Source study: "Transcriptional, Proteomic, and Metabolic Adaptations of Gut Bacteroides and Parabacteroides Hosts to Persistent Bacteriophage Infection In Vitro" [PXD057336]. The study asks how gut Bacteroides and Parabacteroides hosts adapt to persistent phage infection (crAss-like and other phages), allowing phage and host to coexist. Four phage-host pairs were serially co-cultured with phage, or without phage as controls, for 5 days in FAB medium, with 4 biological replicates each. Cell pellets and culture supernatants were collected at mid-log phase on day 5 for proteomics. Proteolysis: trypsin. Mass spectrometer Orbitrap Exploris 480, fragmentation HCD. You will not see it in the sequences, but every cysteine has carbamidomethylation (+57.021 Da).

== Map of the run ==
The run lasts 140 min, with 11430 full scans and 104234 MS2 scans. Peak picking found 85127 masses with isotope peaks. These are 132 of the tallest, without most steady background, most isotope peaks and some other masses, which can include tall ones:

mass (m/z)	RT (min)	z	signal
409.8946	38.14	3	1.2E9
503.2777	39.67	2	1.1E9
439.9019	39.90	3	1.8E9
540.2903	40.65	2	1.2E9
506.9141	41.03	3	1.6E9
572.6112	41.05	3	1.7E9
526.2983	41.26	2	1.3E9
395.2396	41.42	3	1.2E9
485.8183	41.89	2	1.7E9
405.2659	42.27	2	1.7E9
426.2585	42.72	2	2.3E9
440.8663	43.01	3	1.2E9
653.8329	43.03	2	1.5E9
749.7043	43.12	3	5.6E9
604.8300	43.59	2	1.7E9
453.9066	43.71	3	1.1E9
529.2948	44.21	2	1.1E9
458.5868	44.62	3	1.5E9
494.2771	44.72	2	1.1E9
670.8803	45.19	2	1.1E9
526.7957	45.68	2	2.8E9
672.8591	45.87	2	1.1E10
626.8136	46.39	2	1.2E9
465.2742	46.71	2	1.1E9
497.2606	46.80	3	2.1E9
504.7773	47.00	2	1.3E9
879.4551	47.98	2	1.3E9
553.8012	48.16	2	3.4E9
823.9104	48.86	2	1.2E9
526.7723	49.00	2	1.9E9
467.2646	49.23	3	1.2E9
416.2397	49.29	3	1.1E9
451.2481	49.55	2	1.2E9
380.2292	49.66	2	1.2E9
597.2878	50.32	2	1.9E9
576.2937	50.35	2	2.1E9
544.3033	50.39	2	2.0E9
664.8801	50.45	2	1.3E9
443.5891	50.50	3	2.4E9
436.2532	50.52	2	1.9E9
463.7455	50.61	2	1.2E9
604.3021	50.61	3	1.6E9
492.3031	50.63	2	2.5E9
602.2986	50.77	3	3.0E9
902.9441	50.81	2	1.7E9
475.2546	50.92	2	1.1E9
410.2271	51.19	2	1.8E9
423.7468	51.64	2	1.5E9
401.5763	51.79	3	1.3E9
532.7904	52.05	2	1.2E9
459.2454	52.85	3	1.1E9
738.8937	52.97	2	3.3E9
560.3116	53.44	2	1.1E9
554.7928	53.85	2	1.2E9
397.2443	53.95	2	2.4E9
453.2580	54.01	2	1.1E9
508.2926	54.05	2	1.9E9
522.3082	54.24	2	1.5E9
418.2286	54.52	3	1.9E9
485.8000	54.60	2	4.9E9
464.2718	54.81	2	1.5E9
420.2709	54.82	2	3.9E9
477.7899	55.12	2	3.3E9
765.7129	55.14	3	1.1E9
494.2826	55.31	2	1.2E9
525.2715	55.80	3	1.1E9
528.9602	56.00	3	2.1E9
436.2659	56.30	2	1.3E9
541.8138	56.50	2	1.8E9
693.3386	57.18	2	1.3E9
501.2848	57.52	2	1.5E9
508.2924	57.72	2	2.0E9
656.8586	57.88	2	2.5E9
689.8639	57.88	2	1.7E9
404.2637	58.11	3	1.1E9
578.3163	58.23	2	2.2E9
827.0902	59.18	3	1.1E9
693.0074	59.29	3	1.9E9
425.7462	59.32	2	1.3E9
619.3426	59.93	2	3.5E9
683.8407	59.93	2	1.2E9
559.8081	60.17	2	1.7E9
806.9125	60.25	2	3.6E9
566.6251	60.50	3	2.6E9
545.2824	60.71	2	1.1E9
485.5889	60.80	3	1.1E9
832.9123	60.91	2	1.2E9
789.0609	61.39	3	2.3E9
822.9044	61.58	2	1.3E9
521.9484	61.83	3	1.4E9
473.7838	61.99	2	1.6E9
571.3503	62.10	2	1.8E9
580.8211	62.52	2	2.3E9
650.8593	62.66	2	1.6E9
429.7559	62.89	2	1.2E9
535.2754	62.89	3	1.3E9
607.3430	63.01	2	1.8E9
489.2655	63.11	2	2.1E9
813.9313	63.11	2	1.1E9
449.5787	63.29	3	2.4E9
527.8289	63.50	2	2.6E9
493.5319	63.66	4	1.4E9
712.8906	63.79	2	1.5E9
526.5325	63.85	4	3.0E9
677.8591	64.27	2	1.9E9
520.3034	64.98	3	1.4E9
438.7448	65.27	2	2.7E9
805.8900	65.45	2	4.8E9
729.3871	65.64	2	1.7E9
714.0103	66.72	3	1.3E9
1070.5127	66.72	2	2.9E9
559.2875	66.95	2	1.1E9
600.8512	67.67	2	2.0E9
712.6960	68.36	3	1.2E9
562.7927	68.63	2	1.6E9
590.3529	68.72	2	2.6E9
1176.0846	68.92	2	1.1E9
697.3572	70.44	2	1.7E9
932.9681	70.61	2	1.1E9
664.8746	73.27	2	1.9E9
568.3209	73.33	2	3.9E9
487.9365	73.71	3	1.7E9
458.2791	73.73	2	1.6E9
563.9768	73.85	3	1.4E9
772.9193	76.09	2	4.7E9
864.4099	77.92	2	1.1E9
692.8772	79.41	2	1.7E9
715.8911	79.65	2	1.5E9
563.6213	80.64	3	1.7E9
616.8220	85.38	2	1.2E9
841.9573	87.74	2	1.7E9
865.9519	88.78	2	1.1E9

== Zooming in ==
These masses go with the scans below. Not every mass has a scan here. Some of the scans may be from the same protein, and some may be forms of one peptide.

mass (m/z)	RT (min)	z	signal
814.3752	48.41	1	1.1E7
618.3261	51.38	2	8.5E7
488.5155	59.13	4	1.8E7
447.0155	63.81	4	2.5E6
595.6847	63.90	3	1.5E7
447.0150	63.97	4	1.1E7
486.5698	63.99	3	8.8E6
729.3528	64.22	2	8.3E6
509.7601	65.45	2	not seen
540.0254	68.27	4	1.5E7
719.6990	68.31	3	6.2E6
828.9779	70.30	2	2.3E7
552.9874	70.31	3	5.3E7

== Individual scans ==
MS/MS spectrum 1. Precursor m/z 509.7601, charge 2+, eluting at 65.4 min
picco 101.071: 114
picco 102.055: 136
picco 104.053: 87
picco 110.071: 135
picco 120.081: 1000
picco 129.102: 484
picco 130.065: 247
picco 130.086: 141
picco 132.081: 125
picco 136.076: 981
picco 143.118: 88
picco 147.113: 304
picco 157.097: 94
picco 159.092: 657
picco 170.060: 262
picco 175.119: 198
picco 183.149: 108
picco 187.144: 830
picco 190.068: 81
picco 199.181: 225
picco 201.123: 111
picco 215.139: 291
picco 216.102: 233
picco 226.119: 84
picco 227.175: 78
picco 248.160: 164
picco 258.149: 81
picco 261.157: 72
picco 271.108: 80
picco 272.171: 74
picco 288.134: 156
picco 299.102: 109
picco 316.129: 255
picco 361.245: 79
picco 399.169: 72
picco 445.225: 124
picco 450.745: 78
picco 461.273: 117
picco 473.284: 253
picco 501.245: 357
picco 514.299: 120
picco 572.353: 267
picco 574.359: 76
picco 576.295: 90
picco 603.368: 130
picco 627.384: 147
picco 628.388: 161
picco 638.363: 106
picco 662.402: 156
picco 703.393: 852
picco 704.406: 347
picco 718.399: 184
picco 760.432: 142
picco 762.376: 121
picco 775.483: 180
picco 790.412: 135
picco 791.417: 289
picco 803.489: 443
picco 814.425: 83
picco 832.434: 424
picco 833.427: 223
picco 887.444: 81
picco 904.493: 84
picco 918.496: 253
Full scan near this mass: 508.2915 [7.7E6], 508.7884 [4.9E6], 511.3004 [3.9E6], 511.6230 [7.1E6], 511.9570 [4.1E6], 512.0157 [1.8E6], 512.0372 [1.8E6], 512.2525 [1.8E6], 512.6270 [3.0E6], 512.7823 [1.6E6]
Annotated peaks:
  101.071 imm. Q
  102.055 imm. E
  104.053 imm. M
  159.092 imm. W
  175.119 y1+
  288.134 a2+
  316.129 b2+
  473.284 y4+
  501.245 prec-NH3++
  572.353 y5+
  703.393 y6+
  814.425 y7-H2O+
  832.434 y7+
Possible identities:
- WEMVGQLR (99%)
Source protein: Inositol-3-phosphate synthase (DWX27_18600, A0AAQ0LKY9, Bacteroides intestinalis)

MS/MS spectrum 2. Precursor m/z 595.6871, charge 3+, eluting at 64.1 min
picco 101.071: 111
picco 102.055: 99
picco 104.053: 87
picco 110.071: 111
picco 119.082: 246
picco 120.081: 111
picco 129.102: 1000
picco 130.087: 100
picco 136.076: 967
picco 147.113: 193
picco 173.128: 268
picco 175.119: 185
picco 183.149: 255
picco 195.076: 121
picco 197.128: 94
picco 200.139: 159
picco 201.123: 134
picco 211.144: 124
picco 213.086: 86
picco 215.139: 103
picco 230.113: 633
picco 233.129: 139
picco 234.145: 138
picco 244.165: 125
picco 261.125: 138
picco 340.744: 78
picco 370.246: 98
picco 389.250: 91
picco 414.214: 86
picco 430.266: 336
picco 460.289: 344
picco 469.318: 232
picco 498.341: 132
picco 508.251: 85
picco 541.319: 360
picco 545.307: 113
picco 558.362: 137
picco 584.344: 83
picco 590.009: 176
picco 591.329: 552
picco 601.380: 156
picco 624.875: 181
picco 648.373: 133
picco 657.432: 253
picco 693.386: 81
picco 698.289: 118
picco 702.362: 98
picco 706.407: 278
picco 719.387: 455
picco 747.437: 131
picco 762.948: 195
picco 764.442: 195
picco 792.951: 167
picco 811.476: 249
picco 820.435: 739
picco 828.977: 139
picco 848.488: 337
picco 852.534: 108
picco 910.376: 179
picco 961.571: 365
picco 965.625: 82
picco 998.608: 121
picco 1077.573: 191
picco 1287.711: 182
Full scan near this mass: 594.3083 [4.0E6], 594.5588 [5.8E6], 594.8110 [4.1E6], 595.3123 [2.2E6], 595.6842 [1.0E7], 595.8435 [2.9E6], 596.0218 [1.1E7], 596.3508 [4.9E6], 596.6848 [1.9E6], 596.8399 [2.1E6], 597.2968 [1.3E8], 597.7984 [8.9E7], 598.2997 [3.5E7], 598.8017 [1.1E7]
Annotated peaks:
  101.071 imm. Q
  104.053 imm. M
  175.119 y1+
  370.246 b4+
  389.250 y3+
  460.289 y4+
  498.341 b5+
  590.009 prec-NH3+++
  591.329 y5+
  702.362 y6-NH3+
  719.387 y6+
  820.435 y7+
  828.977 y16++
  852.534 b9+
  1077.573 y10+
  1287.711 y12+
Possible identities:
- KGLAKPIGSITQMATIR (99%)
Source protein: Inositol-3-phosphate synthase (DWX27_18600, A0AAQ0LKY9, Bacteroides intestinalis)
Probably mixed in: TQITVYLQPK, 2+, precursor 595.84. Ions: y1+ 147.113, b2+ 230.113, y2+ 244.165, y5+ 648.373, y6+ 747.437, y7+ 848.488, y8+ 961.571

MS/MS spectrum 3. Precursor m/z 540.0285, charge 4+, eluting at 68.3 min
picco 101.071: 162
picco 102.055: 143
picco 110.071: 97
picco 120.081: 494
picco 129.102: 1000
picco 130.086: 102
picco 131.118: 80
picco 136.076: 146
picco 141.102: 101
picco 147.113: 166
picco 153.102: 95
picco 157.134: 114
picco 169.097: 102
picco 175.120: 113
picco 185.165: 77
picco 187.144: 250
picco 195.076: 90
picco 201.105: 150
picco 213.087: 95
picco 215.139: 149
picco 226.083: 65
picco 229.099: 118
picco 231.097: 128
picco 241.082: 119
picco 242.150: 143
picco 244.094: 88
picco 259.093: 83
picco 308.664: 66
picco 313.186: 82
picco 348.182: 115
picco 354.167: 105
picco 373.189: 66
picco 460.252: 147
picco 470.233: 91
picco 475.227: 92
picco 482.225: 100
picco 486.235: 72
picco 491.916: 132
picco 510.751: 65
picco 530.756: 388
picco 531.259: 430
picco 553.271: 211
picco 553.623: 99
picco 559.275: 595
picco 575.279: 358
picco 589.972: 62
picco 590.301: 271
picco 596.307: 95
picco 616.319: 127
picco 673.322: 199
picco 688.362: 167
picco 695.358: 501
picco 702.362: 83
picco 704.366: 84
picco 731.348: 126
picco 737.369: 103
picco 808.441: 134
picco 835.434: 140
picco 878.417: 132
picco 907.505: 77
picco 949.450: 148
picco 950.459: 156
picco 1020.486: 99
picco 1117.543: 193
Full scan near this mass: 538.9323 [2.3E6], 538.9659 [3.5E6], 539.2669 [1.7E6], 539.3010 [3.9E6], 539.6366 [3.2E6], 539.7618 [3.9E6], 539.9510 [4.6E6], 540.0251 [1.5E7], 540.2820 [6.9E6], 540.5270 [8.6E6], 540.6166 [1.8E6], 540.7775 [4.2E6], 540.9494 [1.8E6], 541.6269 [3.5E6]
Annotated peaks:
  101.071 imm. Q
  102.055 a1+
  110.071 imm. H
  120.081 imm. F
  129.102 y1-H2O+
  130.086 y1-NH3+
  147.113 y1+
  231.097 a2+
  241.082 b2-H2O+
  259.093 b2+
  308.664 y5++
  313.186 internal LQA
  354.167 b3-H2O+
  373.189 y10+++
  475.227 y8++
  482.225 b4-H2O+
  491.916 y13+++
  510.751 y9++
  559.275 y10++
  596.307 b11-NH3++
  616.319 y5+
  673.322 y12++
  731.348 y6+
  737.369 y13++
  878.417 y7+
  949.450 y8+
  1020.486 y9+
  1117.543 y10+
Possible identities:
- EELQAIKPMPAAFDHNFAK (90%)
Source protein: Inositol-3-phosphate synthase (DWX27_18600, A0AAQ0LKY9, Bacteroides intestinalis)
Probably mixed in: QDFLDAVDR, 2+, precursor 539.76. Ions: y1+ 175.120, b2+ 244.094, y4+ 460.252, y5+ 575.279, y6+ 688.362, y7+ 835.434, y8+ 950.459

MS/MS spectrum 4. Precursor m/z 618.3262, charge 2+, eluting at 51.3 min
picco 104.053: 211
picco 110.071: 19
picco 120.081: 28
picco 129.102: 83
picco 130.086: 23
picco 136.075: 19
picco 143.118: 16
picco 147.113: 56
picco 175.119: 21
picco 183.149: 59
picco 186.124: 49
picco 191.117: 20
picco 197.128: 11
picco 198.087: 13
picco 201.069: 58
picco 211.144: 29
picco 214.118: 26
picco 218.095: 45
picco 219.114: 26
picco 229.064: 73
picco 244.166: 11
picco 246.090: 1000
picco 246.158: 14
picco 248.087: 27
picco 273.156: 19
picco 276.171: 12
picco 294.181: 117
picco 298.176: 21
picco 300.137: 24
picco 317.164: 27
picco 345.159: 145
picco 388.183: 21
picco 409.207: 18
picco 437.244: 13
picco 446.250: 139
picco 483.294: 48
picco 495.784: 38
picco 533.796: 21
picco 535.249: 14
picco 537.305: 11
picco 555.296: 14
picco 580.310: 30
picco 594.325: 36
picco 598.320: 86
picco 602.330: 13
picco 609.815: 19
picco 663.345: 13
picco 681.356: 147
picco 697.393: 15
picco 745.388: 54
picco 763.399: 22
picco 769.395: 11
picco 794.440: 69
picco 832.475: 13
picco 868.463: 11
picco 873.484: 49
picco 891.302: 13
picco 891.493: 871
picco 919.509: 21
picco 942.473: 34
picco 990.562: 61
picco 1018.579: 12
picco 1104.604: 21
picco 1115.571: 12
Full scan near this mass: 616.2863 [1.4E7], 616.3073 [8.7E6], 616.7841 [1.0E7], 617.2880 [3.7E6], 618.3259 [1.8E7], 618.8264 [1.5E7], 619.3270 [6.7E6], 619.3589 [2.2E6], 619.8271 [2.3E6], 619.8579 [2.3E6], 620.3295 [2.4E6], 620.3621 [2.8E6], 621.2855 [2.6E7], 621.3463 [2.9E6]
Annotated peaks:
  104.053 imm. M
  120.081 imm. F
  129.102 y1-H2O+
  130.086 y1-NH3+
  147.113 y1+
  183.149 internal PI-CO
  186.124 internal GK
  197.128 internal VP
  211.144 internal PI
  214.118 internal NV
  218.095 a2+
  229.064 b2-NH3+
  246.090 b2+
  273.156 internal SGK
  276.171 y2-H2O+
  294.181 y2+
  298.176 internal PIS
  317.164 a3+
  345.159 b3+
  388.183 internal SGKD
  409.207 y3+
  437.244 y8-H2O++
  446.250 y8++
  483.294 internal PISGK
  495.784 y9++
  537.305 y4+
  555.296 b5+
  594.325 y5+
  598.320 internal PISGKD
  609.815 prec-NH3++
  663.345 y6-H2O+
  681.356 y6+
  794.440 y7+
  873.484 y8-H2O+
  891.493 y8+
  942.473 b9+
  990.562 y9+
  1104.604 y10+
Possible identities:
- MNVPISGKDFK (99%)
Source protein: Inositol-3-phosphate synthase (DWX27_18600, A0AAQ0LKY9, Bacteroides intestinalis)

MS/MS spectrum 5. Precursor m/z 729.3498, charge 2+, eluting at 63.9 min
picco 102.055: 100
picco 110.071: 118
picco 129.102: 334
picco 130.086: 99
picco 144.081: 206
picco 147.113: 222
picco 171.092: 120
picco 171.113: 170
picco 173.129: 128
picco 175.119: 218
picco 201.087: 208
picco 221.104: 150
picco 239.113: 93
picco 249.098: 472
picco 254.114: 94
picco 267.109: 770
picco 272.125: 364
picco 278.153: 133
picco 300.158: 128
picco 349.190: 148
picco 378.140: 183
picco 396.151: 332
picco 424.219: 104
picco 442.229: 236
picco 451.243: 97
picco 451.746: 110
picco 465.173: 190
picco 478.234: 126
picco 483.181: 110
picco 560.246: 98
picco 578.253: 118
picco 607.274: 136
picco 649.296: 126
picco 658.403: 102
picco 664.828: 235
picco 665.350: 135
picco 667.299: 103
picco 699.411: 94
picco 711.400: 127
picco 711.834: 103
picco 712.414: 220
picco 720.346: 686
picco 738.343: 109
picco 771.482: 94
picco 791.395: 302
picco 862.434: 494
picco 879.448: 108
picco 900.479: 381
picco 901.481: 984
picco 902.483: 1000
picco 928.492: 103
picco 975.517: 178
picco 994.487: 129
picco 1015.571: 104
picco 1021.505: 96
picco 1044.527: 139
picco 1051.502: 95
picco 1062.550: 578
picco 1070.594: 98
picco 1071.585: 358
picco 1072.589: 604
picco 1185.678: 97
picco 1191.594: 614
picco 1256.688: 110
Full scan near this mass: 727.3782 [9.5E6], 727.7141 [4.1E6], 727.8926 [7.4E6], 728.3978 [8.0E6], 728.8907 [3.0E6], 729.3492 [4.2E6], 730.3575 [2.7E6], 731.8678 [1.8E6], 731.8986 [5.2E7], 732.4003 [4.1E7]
Annotated peaks:
  102.055 a1+
  110.071 imm. H
  129.102 y1-H2O+
  130.086 y1-NH3+
  147.113 y1+
  201.087 internal EA
  239.113 a2+
  249.098 b2-H2O+
  267.109 b2+
  278.153 y2+
  349.190 y3+
  378.140 b3-H2O+
  396.151 b3+
  465.173 b4-H2O+
  478.234 y4+
  483.181 b4+
  578.253 b5-H2O+
  607.274 y5+
  649.296 b6-H2O+
  664.828 y12++
  667.299 b6+
  738.343 b7+
  791.395 y7+
  862.434 y8+
  975.517 y9+
  1062.550 y10+
  1191.594 y11+
Possible identities:
- EHESLAALEEAMK (99%)
Source protein: Inositol-3-phosphate synthase (DWX27_18600, A0AAQ0LKY9, Bacteroides intestinalis)

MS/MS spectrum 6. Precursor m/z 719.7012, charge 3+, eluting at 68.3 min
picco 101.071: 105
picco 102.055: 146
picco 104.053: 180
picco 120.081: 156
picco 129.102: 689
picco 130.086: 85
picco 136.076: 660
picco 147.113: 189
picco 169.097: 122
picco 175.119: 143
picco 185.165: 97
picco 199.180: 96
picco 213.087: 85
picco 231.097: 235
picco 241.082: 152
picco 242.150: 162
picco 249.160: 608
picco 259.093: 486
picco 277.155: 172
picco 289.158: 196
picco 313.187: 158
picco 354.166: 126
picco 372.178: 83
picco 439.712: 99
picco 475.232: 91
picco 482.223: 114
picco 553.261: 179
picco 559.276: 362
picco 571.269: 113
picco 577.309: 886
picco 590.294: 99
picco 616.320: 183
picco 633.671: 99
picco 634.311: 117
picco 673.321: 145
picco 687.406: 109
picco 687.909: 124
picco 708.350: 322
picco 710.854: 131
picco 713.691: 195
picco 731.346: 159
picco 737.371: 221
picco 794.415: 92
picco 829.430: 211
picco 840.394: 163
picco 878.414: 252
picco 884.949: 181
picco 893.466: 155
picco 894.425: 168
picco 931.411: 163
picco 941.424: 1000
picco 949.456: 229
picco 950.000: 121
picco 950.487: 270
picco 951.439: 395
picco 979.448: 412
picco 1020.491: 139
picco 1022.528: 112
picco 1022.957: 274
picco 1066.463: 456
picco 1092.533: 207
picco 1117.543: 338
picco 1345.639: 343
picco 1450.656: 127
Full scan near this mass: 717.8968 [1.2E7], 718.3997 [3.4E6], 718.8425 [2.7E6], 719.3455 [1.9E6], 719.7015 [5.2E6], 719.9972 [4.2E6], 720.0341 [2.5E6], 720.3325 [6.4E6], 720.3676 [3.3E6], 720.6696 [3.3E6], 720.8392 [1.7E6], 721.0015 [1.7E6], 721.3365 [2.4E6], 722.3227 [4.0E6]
The same neutral mass as scan 3, at another charge and at about the same time. Recurring here: that scan's y7+, y8+, y8++, y9+, y10+, y10++, y12++ and y13++.
Annotated peaks:
  101.071 imm. Q
  102.055 a1+
  104.053 imm. M
  120.081 imm. F
  129.102 y1-H2O+
  130.086 y1-NH3+
  147.113 y1+
  231.097 a2+
  241.082 b2-H2O+
  259.093 b2+
  313.187 internal LQA
  354.166 b3-H2O+
  372.178 b3+
  439.712 y7++
  475.232 y8++
  482.223 b4-H2O+
  553.261 b5-H2O+
  559.276 y10++
  571.269 b5+
  616.320 y5+
  633.671 y17+++
  673.321 y12++
  713.691 prec-H2O+++
  731.346 y6+
  737.371 y13++
  829.430 y15++
  878.414 y7+
  884.949 y16-NH3++
  893.466 y16++
  949.456 y8+
  950.000 y17++
  1020.491 y9+
  1022.528 b9-H2O+
  1117.543 y10+
  1345.639 y12+
Possible identities:
- EELQAIKPMPAAFDHNFAK (99%)
Source protein: Inositol-3-phosphate synthase (DWX27_18600, A0AAQ0LKY9, Bacteroides intestinalis)

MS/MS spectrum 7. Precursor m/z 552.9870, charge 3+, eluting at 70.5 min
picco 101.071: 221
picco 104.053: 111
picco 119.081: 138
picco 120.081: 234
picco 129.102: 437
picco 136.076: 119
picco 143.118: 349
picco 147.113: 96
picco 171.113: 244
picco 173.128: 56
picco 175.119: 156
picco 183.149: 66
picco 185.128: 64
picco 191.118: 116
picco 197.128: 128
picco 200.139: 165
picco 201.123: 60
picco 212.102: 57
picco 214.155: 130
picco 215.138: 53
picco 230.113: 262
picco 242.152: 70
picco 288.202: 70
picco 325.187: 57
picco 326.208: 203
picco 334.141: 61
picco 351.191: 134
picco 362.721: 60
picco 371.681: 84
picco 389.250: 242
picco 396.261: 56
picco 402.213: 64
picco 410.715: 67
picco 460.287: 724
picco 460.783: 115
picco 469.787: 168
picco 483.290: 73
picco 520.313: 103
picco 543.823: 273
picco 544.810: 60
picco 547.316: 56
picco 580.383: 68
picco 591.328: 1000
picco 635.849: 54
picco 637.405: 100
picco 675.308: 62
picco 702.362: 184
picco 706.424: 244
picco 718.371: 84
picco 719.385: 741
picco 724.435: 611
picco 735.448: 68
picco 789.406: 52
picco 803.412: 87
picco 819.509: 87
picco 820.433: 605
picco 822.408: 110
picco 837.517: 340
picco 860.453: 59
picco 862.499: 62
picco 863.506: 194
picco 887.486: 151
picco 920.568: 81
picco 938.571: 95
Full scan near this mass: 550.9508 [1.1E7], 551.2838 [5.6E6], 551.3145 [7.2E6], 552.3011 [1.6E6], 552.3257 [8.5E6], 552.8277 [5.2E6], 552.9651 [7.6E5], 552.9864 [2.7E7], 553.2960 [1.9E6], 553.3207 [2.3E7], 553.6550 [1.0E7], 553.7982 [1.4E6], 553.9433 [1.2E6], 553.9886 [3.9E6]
Relative to scan 2, this peptide measures about 128.10 Da lighter. Shared peaks include that scan's y1+, y3+, y4+, y5+, y6+ and y7+. Moved by the same mass: that scan's b4+ to 242.152 (b3+ here), b9+ to 724.435 (b8+ here).
Annotated peaks:
  101.071 imm. Q
  104.053 imm. M
  143.118 a2+
  171.113 b2+
  173.128 internal SI-CO
  175.119 y1+
  185.128 internal LA
  197.128 internal IT-H2O
  200.139 internal AK
  201.123 internal SI
  212.102 internal TQ-H2O
  214.155 a3+
  215.138 internal IT
  230.113 internal TQ
  242.152 b3+
  288.202 y2+
  351.191 y6-H2O++
  362.721 b8++
  389.250 y3+
  396.261 internal KPIG
  460.287 y4+
  460.783 b10-H2O++
  469.787 b10++
  547.316 prec-NH3+++
  580.383 b6+
  591.328 y5+
  635.849 y12-NH3++
  637.405 b7+
  702.362 y6-NH3+
  706.424 b8-H2O+
  719.385 y6+
  724.435 b8+
  803.412 y7-NH3+
  819.509 b9-H2O+
  820.433 y7+
  837.517 b9+
  938.571 b10+
Possible identities:
- GLAKPIGSITQMATIR (99%)
Source protein: Inositol-3-phosphate synthase (DWX27_18600, A0AAQ0LKY9, Bacteroides intestinalis)

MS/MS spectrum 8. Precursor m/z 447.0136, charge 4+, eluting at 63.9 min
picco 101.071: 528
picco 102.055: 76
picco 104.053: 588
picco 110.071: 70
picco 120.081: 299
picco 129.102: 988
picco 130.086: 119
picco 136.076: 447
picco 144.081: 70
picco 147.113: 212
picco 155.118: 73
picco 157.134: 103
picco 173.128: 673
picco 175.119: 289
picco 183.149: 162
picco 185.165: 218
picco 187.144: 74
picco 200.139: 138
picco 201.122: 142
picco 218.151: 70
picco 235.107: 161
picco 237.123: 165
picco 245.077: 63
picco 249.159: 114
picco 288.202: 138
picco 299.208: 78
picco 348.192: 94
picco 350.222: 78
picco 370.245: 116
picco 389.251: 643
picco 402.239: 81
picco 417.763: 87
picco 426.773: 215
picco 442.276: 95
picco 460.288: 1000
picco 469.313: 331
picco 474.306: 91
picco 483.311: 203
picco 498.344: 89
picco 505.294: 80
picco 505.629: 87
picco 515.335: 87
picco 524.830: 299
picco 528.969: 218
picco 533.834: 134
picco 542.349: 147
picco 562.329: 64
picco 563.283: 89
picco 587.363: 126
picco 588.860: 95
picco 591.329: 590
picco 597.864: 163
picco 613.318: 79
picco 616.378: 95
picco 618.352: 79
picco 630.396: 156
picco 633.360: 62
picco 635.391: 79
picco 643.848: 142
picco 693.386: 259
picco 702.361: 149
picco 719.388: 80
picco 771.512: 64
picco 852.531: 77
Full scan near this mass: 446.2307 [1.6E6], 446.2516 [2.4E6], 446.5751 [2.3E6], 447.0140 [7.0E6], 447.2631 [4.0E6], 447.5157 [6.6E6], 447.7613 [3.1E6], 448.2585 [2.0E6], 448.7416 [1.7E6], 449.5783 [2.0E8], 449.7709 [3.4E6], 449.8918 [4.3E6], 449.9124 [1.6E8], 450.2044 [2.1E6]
Same neutral mass as scan 2, at another charge and at about the same time. Recurring here: scan 2's b4+, b5+, b9+, y1+, y3+, y4+, y5+ and y6+.
Annotated peaks:
  101.071 imm. Q
  104.053 imm. M
  173.128 internal SI-CO
  175.119 y1+
  200.139 internal AK
  201.122 internal SI
  288.202 y2+
  299.208 b3+
  370.245 b4+
  389.251 y3+
  417.763 b9-H2O++
  426.773 b9++
  442.276 y4-H2O+
  460.288 y4+
  474.306 b10-H2O++
  483.311 b10++
  498.344 b5+
  524.830 b11-H2O++
  533.834 b11++
  588.860 b12-H2O++
  591.329 y5+
  597.864 b12++
  702.361 y6-NH3+
  719.388 y6+
  852.531 b9+
Possible identities:
- KGLAKPIGSITQMATIR (90%)
Source protein: Inositol-3-phosphate synthase (DWX27_18600, A0AAQ0LKY9, Bacteroides intestinalis)

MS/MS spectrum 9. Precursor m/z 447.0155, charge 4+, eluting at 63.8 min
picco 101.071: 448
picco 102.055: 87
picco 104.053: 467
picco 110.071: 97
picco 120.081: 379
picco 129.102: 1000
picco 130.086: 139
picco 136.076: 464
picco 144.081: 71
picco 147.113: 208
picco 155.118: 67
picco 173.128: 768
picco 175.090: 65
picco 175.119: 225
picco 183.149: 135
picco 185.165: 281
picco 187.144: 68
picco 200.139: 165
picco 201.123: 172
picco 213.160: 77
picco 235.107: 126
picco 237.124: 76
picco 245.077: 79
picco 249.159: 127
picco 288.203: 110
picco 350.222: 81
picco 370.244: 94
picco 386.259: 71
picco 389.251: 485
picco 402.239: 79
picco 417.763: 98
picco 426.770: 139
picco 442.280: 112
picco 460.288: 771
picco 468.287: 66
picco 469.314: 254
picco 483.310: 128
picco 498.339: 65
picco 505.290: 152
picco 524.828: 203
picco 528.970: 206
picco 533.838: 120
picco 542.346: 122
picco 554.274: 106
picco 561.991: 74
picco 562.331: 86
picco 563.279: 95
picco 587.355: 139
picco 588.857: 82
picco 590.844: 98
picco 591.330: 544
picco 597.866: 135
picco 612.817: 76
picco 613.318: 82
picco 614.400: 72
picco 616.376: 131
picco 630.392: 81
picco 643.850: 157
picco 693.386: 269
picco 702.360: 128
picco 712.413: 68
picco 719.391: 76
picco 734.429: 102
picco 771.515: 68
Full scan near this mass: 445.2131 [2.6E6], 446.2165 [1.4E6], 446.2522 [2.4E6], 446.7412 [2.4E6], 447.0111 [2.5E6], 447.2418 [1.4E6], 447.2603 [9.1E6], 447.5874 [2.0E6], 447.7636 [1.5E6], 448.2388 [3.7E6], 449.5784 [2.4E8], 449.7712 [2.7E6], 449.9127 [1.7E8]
Same neutral mass as scan 2, in a different charge state and at about the same time. Recurring here: that scan's b4+, b5+, y1+, y3+, y4+, y5+ and y6+.
Annotated peaks:
  101.071 imm. Q
  104.053 imm. M
  175.119 y1+
  288.203 y2+
  370.244 b4+
  389.251 y3+
  417.763 b9-H2O++
  426.770 b9++
  442.280 y4-H2O+
  460.288 y4+
  483.310 b10++
  498.339 b5+
  524.828 b11-H2O++
  533.838 b11++
  588.857 b12-H2O++
  591.330 y5+
  597.866 b12++
  702.360 y6-NH3+
  719.391 y6+
Possible identities:
- KGLAKPIGSITQMATIR (99%)
Source protein: Inositol-3-phosphate synthase (DWX27_18600, A0AAQ0LKY9, Bacteroides intestinalis)

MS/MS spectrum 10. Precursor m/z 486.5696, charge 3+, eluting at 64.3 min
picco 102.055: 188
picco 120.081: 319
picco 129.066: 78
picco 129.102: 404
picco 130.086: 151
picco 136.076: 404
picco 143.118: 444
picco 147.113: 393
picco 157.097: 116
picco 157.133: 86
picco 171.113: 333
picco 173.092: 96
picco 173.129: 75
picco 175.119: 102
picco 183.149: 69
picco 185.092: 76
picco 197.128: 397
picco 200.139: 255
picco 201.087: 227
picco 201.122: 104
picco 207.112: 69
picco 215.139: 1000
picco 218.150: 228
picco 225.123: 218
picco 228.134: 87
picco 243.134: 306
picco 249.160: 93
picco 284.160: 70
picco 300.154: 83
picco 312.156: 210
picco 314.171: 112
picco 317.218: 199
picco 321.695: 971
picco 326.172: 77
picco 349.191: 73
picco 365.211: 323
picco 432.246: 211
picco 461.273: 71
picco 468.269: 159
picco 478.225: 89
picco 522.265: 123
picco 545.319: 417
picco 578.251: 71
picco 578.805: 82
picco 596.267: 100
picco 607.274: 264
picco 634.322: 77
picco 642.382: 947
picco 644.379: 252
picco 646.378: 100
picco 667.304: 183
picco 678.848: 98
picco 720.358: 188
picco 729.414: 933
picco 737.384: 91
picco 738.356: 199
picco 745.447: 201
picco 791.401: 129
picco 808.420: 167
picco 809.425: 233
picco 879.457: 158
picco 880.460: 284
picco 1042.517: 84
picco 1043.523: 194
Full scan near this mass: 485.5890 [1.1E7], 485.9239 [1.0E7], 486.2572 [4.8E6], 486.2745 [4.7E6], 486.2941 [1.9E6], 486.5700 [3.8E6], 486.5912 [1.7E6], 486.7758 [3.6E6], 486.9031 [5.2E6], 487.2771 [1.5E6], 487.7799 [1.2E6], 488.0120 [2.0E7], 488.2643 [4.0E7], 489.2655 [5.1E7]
The same neutral mass as scan 5, in a different charge state and at about the same time. Recurring here: scan 5's b6+, y1+, y3+, y5+ and y7+.
Annotated peaks:
  102.055 a1+
  129.102 y1-H2O+
  130.086 y1-NH3+
  147.113 y1+
  349.191 y3+
  578.251 b5-H2O+
  596.267 b5+
  607.274 y5+
  667.304 b6+
  720.358 y6+
  791.401 y7+
Possible identities:
- EHESLAALEEAMK (85%)
- something unlisted (15%)
Source protein: Inositol-3-phosphate synthase (DWX27_18600, A0AAQ0LKY9, Bacteroides intestinalis)
Probably mixed in: VAELYAAFEKDAK, 3+, precursor 485.59. Ions: b2+ 171.113, y2+ 218.150, b3+ 300.154, y4+ 461.273, y6+ 737.384, y7+ 808.420, y8+ 879.457, y9+ 1042.517

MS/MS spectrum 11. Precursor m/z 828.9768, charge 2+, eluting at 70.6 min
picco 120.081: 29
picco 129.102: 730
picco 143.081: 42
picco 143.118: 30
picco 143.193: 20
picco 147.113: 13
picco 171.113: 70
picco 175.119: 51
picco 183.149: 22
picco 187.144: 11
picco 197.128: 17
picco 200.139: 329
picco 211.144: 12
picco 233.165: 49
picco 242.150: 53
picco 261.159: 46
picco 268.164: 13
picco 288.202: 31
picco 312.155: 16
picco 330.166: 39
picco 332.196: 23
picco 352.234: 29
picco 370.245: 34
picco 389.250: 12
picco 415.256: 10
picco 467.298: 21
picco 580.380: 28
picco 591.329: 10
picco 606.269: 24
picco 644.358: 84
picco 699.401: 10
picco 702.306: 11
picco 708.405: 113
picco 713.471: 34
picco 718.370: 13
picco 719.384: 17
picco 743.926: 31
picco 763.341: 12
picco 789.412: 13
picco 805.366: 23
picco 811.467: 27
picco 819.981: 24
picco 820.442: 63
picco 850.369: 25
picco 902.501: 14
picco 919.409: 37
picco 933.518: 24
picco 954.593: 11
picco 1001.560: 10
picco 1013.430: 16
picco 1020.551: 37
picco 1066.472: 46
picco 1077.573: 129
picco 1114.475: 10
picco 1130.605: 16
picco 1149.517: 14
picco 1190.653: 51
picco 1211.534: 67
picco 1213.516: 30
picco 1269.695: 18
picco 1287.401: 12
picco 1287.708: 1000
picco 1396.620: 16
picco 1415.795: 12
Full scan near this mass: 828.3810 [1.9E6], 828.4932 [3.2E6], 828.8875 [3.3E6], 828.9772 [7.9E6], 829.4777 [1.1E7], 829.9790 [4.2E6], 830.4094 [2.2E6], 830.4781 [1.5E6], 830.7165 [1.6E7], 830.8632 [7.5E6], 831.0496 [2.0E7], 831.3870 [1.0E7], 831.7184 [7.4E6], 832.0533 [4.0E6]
The same neutral mass as scan 7, in a different charge state and at about the same time. The peaks in common include scan 7's b2+, b3+, b6+, y1+, y2+, y3+, y5+ and y6+.
Annotated peaks:
  143.118 a2+
  171.113 b2+
  175.119 y1+
  183.149 internal PI-CO
  200.139 internal AK
  211.144 internal PI
  242.150 b3+
  268.164 internal PIG
  288.202 y2+
  352.234 b4-H2O+
  370.245 b4+
  389.250 y3+
  467.298 b5+
  580.380 b6+
  591.329 y5+
  644.358 y12++
  699.401 y13-H2O++
  708.405 y13++
  719.384 y6+
  743.926 y14++
  933.518 y8+
  1020.551 y9+
  1077.573 y10+
  1190.653 y11+
  1269.695 y12-H2O+
  1287.708 y12+
  1415.795 y13+
Possible identities:
- GLAKPIGSITQMATIR (99%)
Source protein: Inositol-3-phosphate synthase (DWX27_18600, A0AAQ0LKY9, Bacteroides intestinalis)
Probably mixed in: FLANPTYSWDNSNK, 2+, precursor 828.89. Ions: y1+ 147.113, b2+ 261.159, b3+ 332.196, y6+ 763.341, y7+ 850.369, y8+ 1013.430, y9+ 1114.475, y10+ 1211.534, b12+ 1396.620

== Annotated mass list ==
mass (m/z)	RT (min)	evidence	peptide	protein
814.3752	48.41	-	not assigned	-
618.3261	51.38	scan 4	MNVPISGKDFK	Inositol-3-phosphate synthase (A0AAQ0LKY9)
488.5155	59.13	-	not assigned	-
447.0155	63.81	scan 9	KGLAKPIGSITQMATIR	Inositol-3-phosphate synthase (A0AAQ0LKY9)
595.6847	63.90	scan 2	KGLAKPIGSITQMATIR	Inositol-3-phosphate synthase (A0AAQ0LKY9)
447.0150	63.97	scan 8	KGLAKPIGSITQMATIR	Inositol-3-phosphate synthase (A0AAQ0LKY9)
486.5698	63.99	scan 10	EHESLAALEEAMK	Inositol-3-phosphate synthase (A0AAQ0LKY9)
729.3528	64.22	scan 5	EHESLAALEEAMK	Inositol-3-phosphate synthase (A0AAQ0LKY9)
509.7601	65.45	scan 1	WEMVGQLR	Inositol-3-phosphate synthase (A0AAQ0LKY9)
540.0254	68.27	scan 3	EELQAIKPMPAAFDHNFAK	Inositol-3-phosphate synthase (A0AAQ0LKY9)
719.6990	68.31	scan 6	EELQAIKPMPAAFDHNFAK	Inositol-3-phosphate synthase (A0AAQ0LKY9)
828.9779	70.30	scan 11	GLAKPIGSITQMATIR	Inositol-3-phosphate synthase (A0AAQ0LKY9)
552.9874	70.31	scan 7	GLAKPIGSITQMATIR	Inositol-3-phosphate synthase (A0AAQ0LKY9)

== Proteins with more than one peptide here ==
- Scans 1, 2, 3, 4, 5, 6, 7, 8, 9, 10 and 11: 6 peptides of Inositol-3-phosphate synthase (DWX27_18600, A0AAQ0LKY9, Bacteroides intestinalis). These scans cover residues 36-52, 105-123, 137-144, 176-188 and 233-243 of its 429 residues.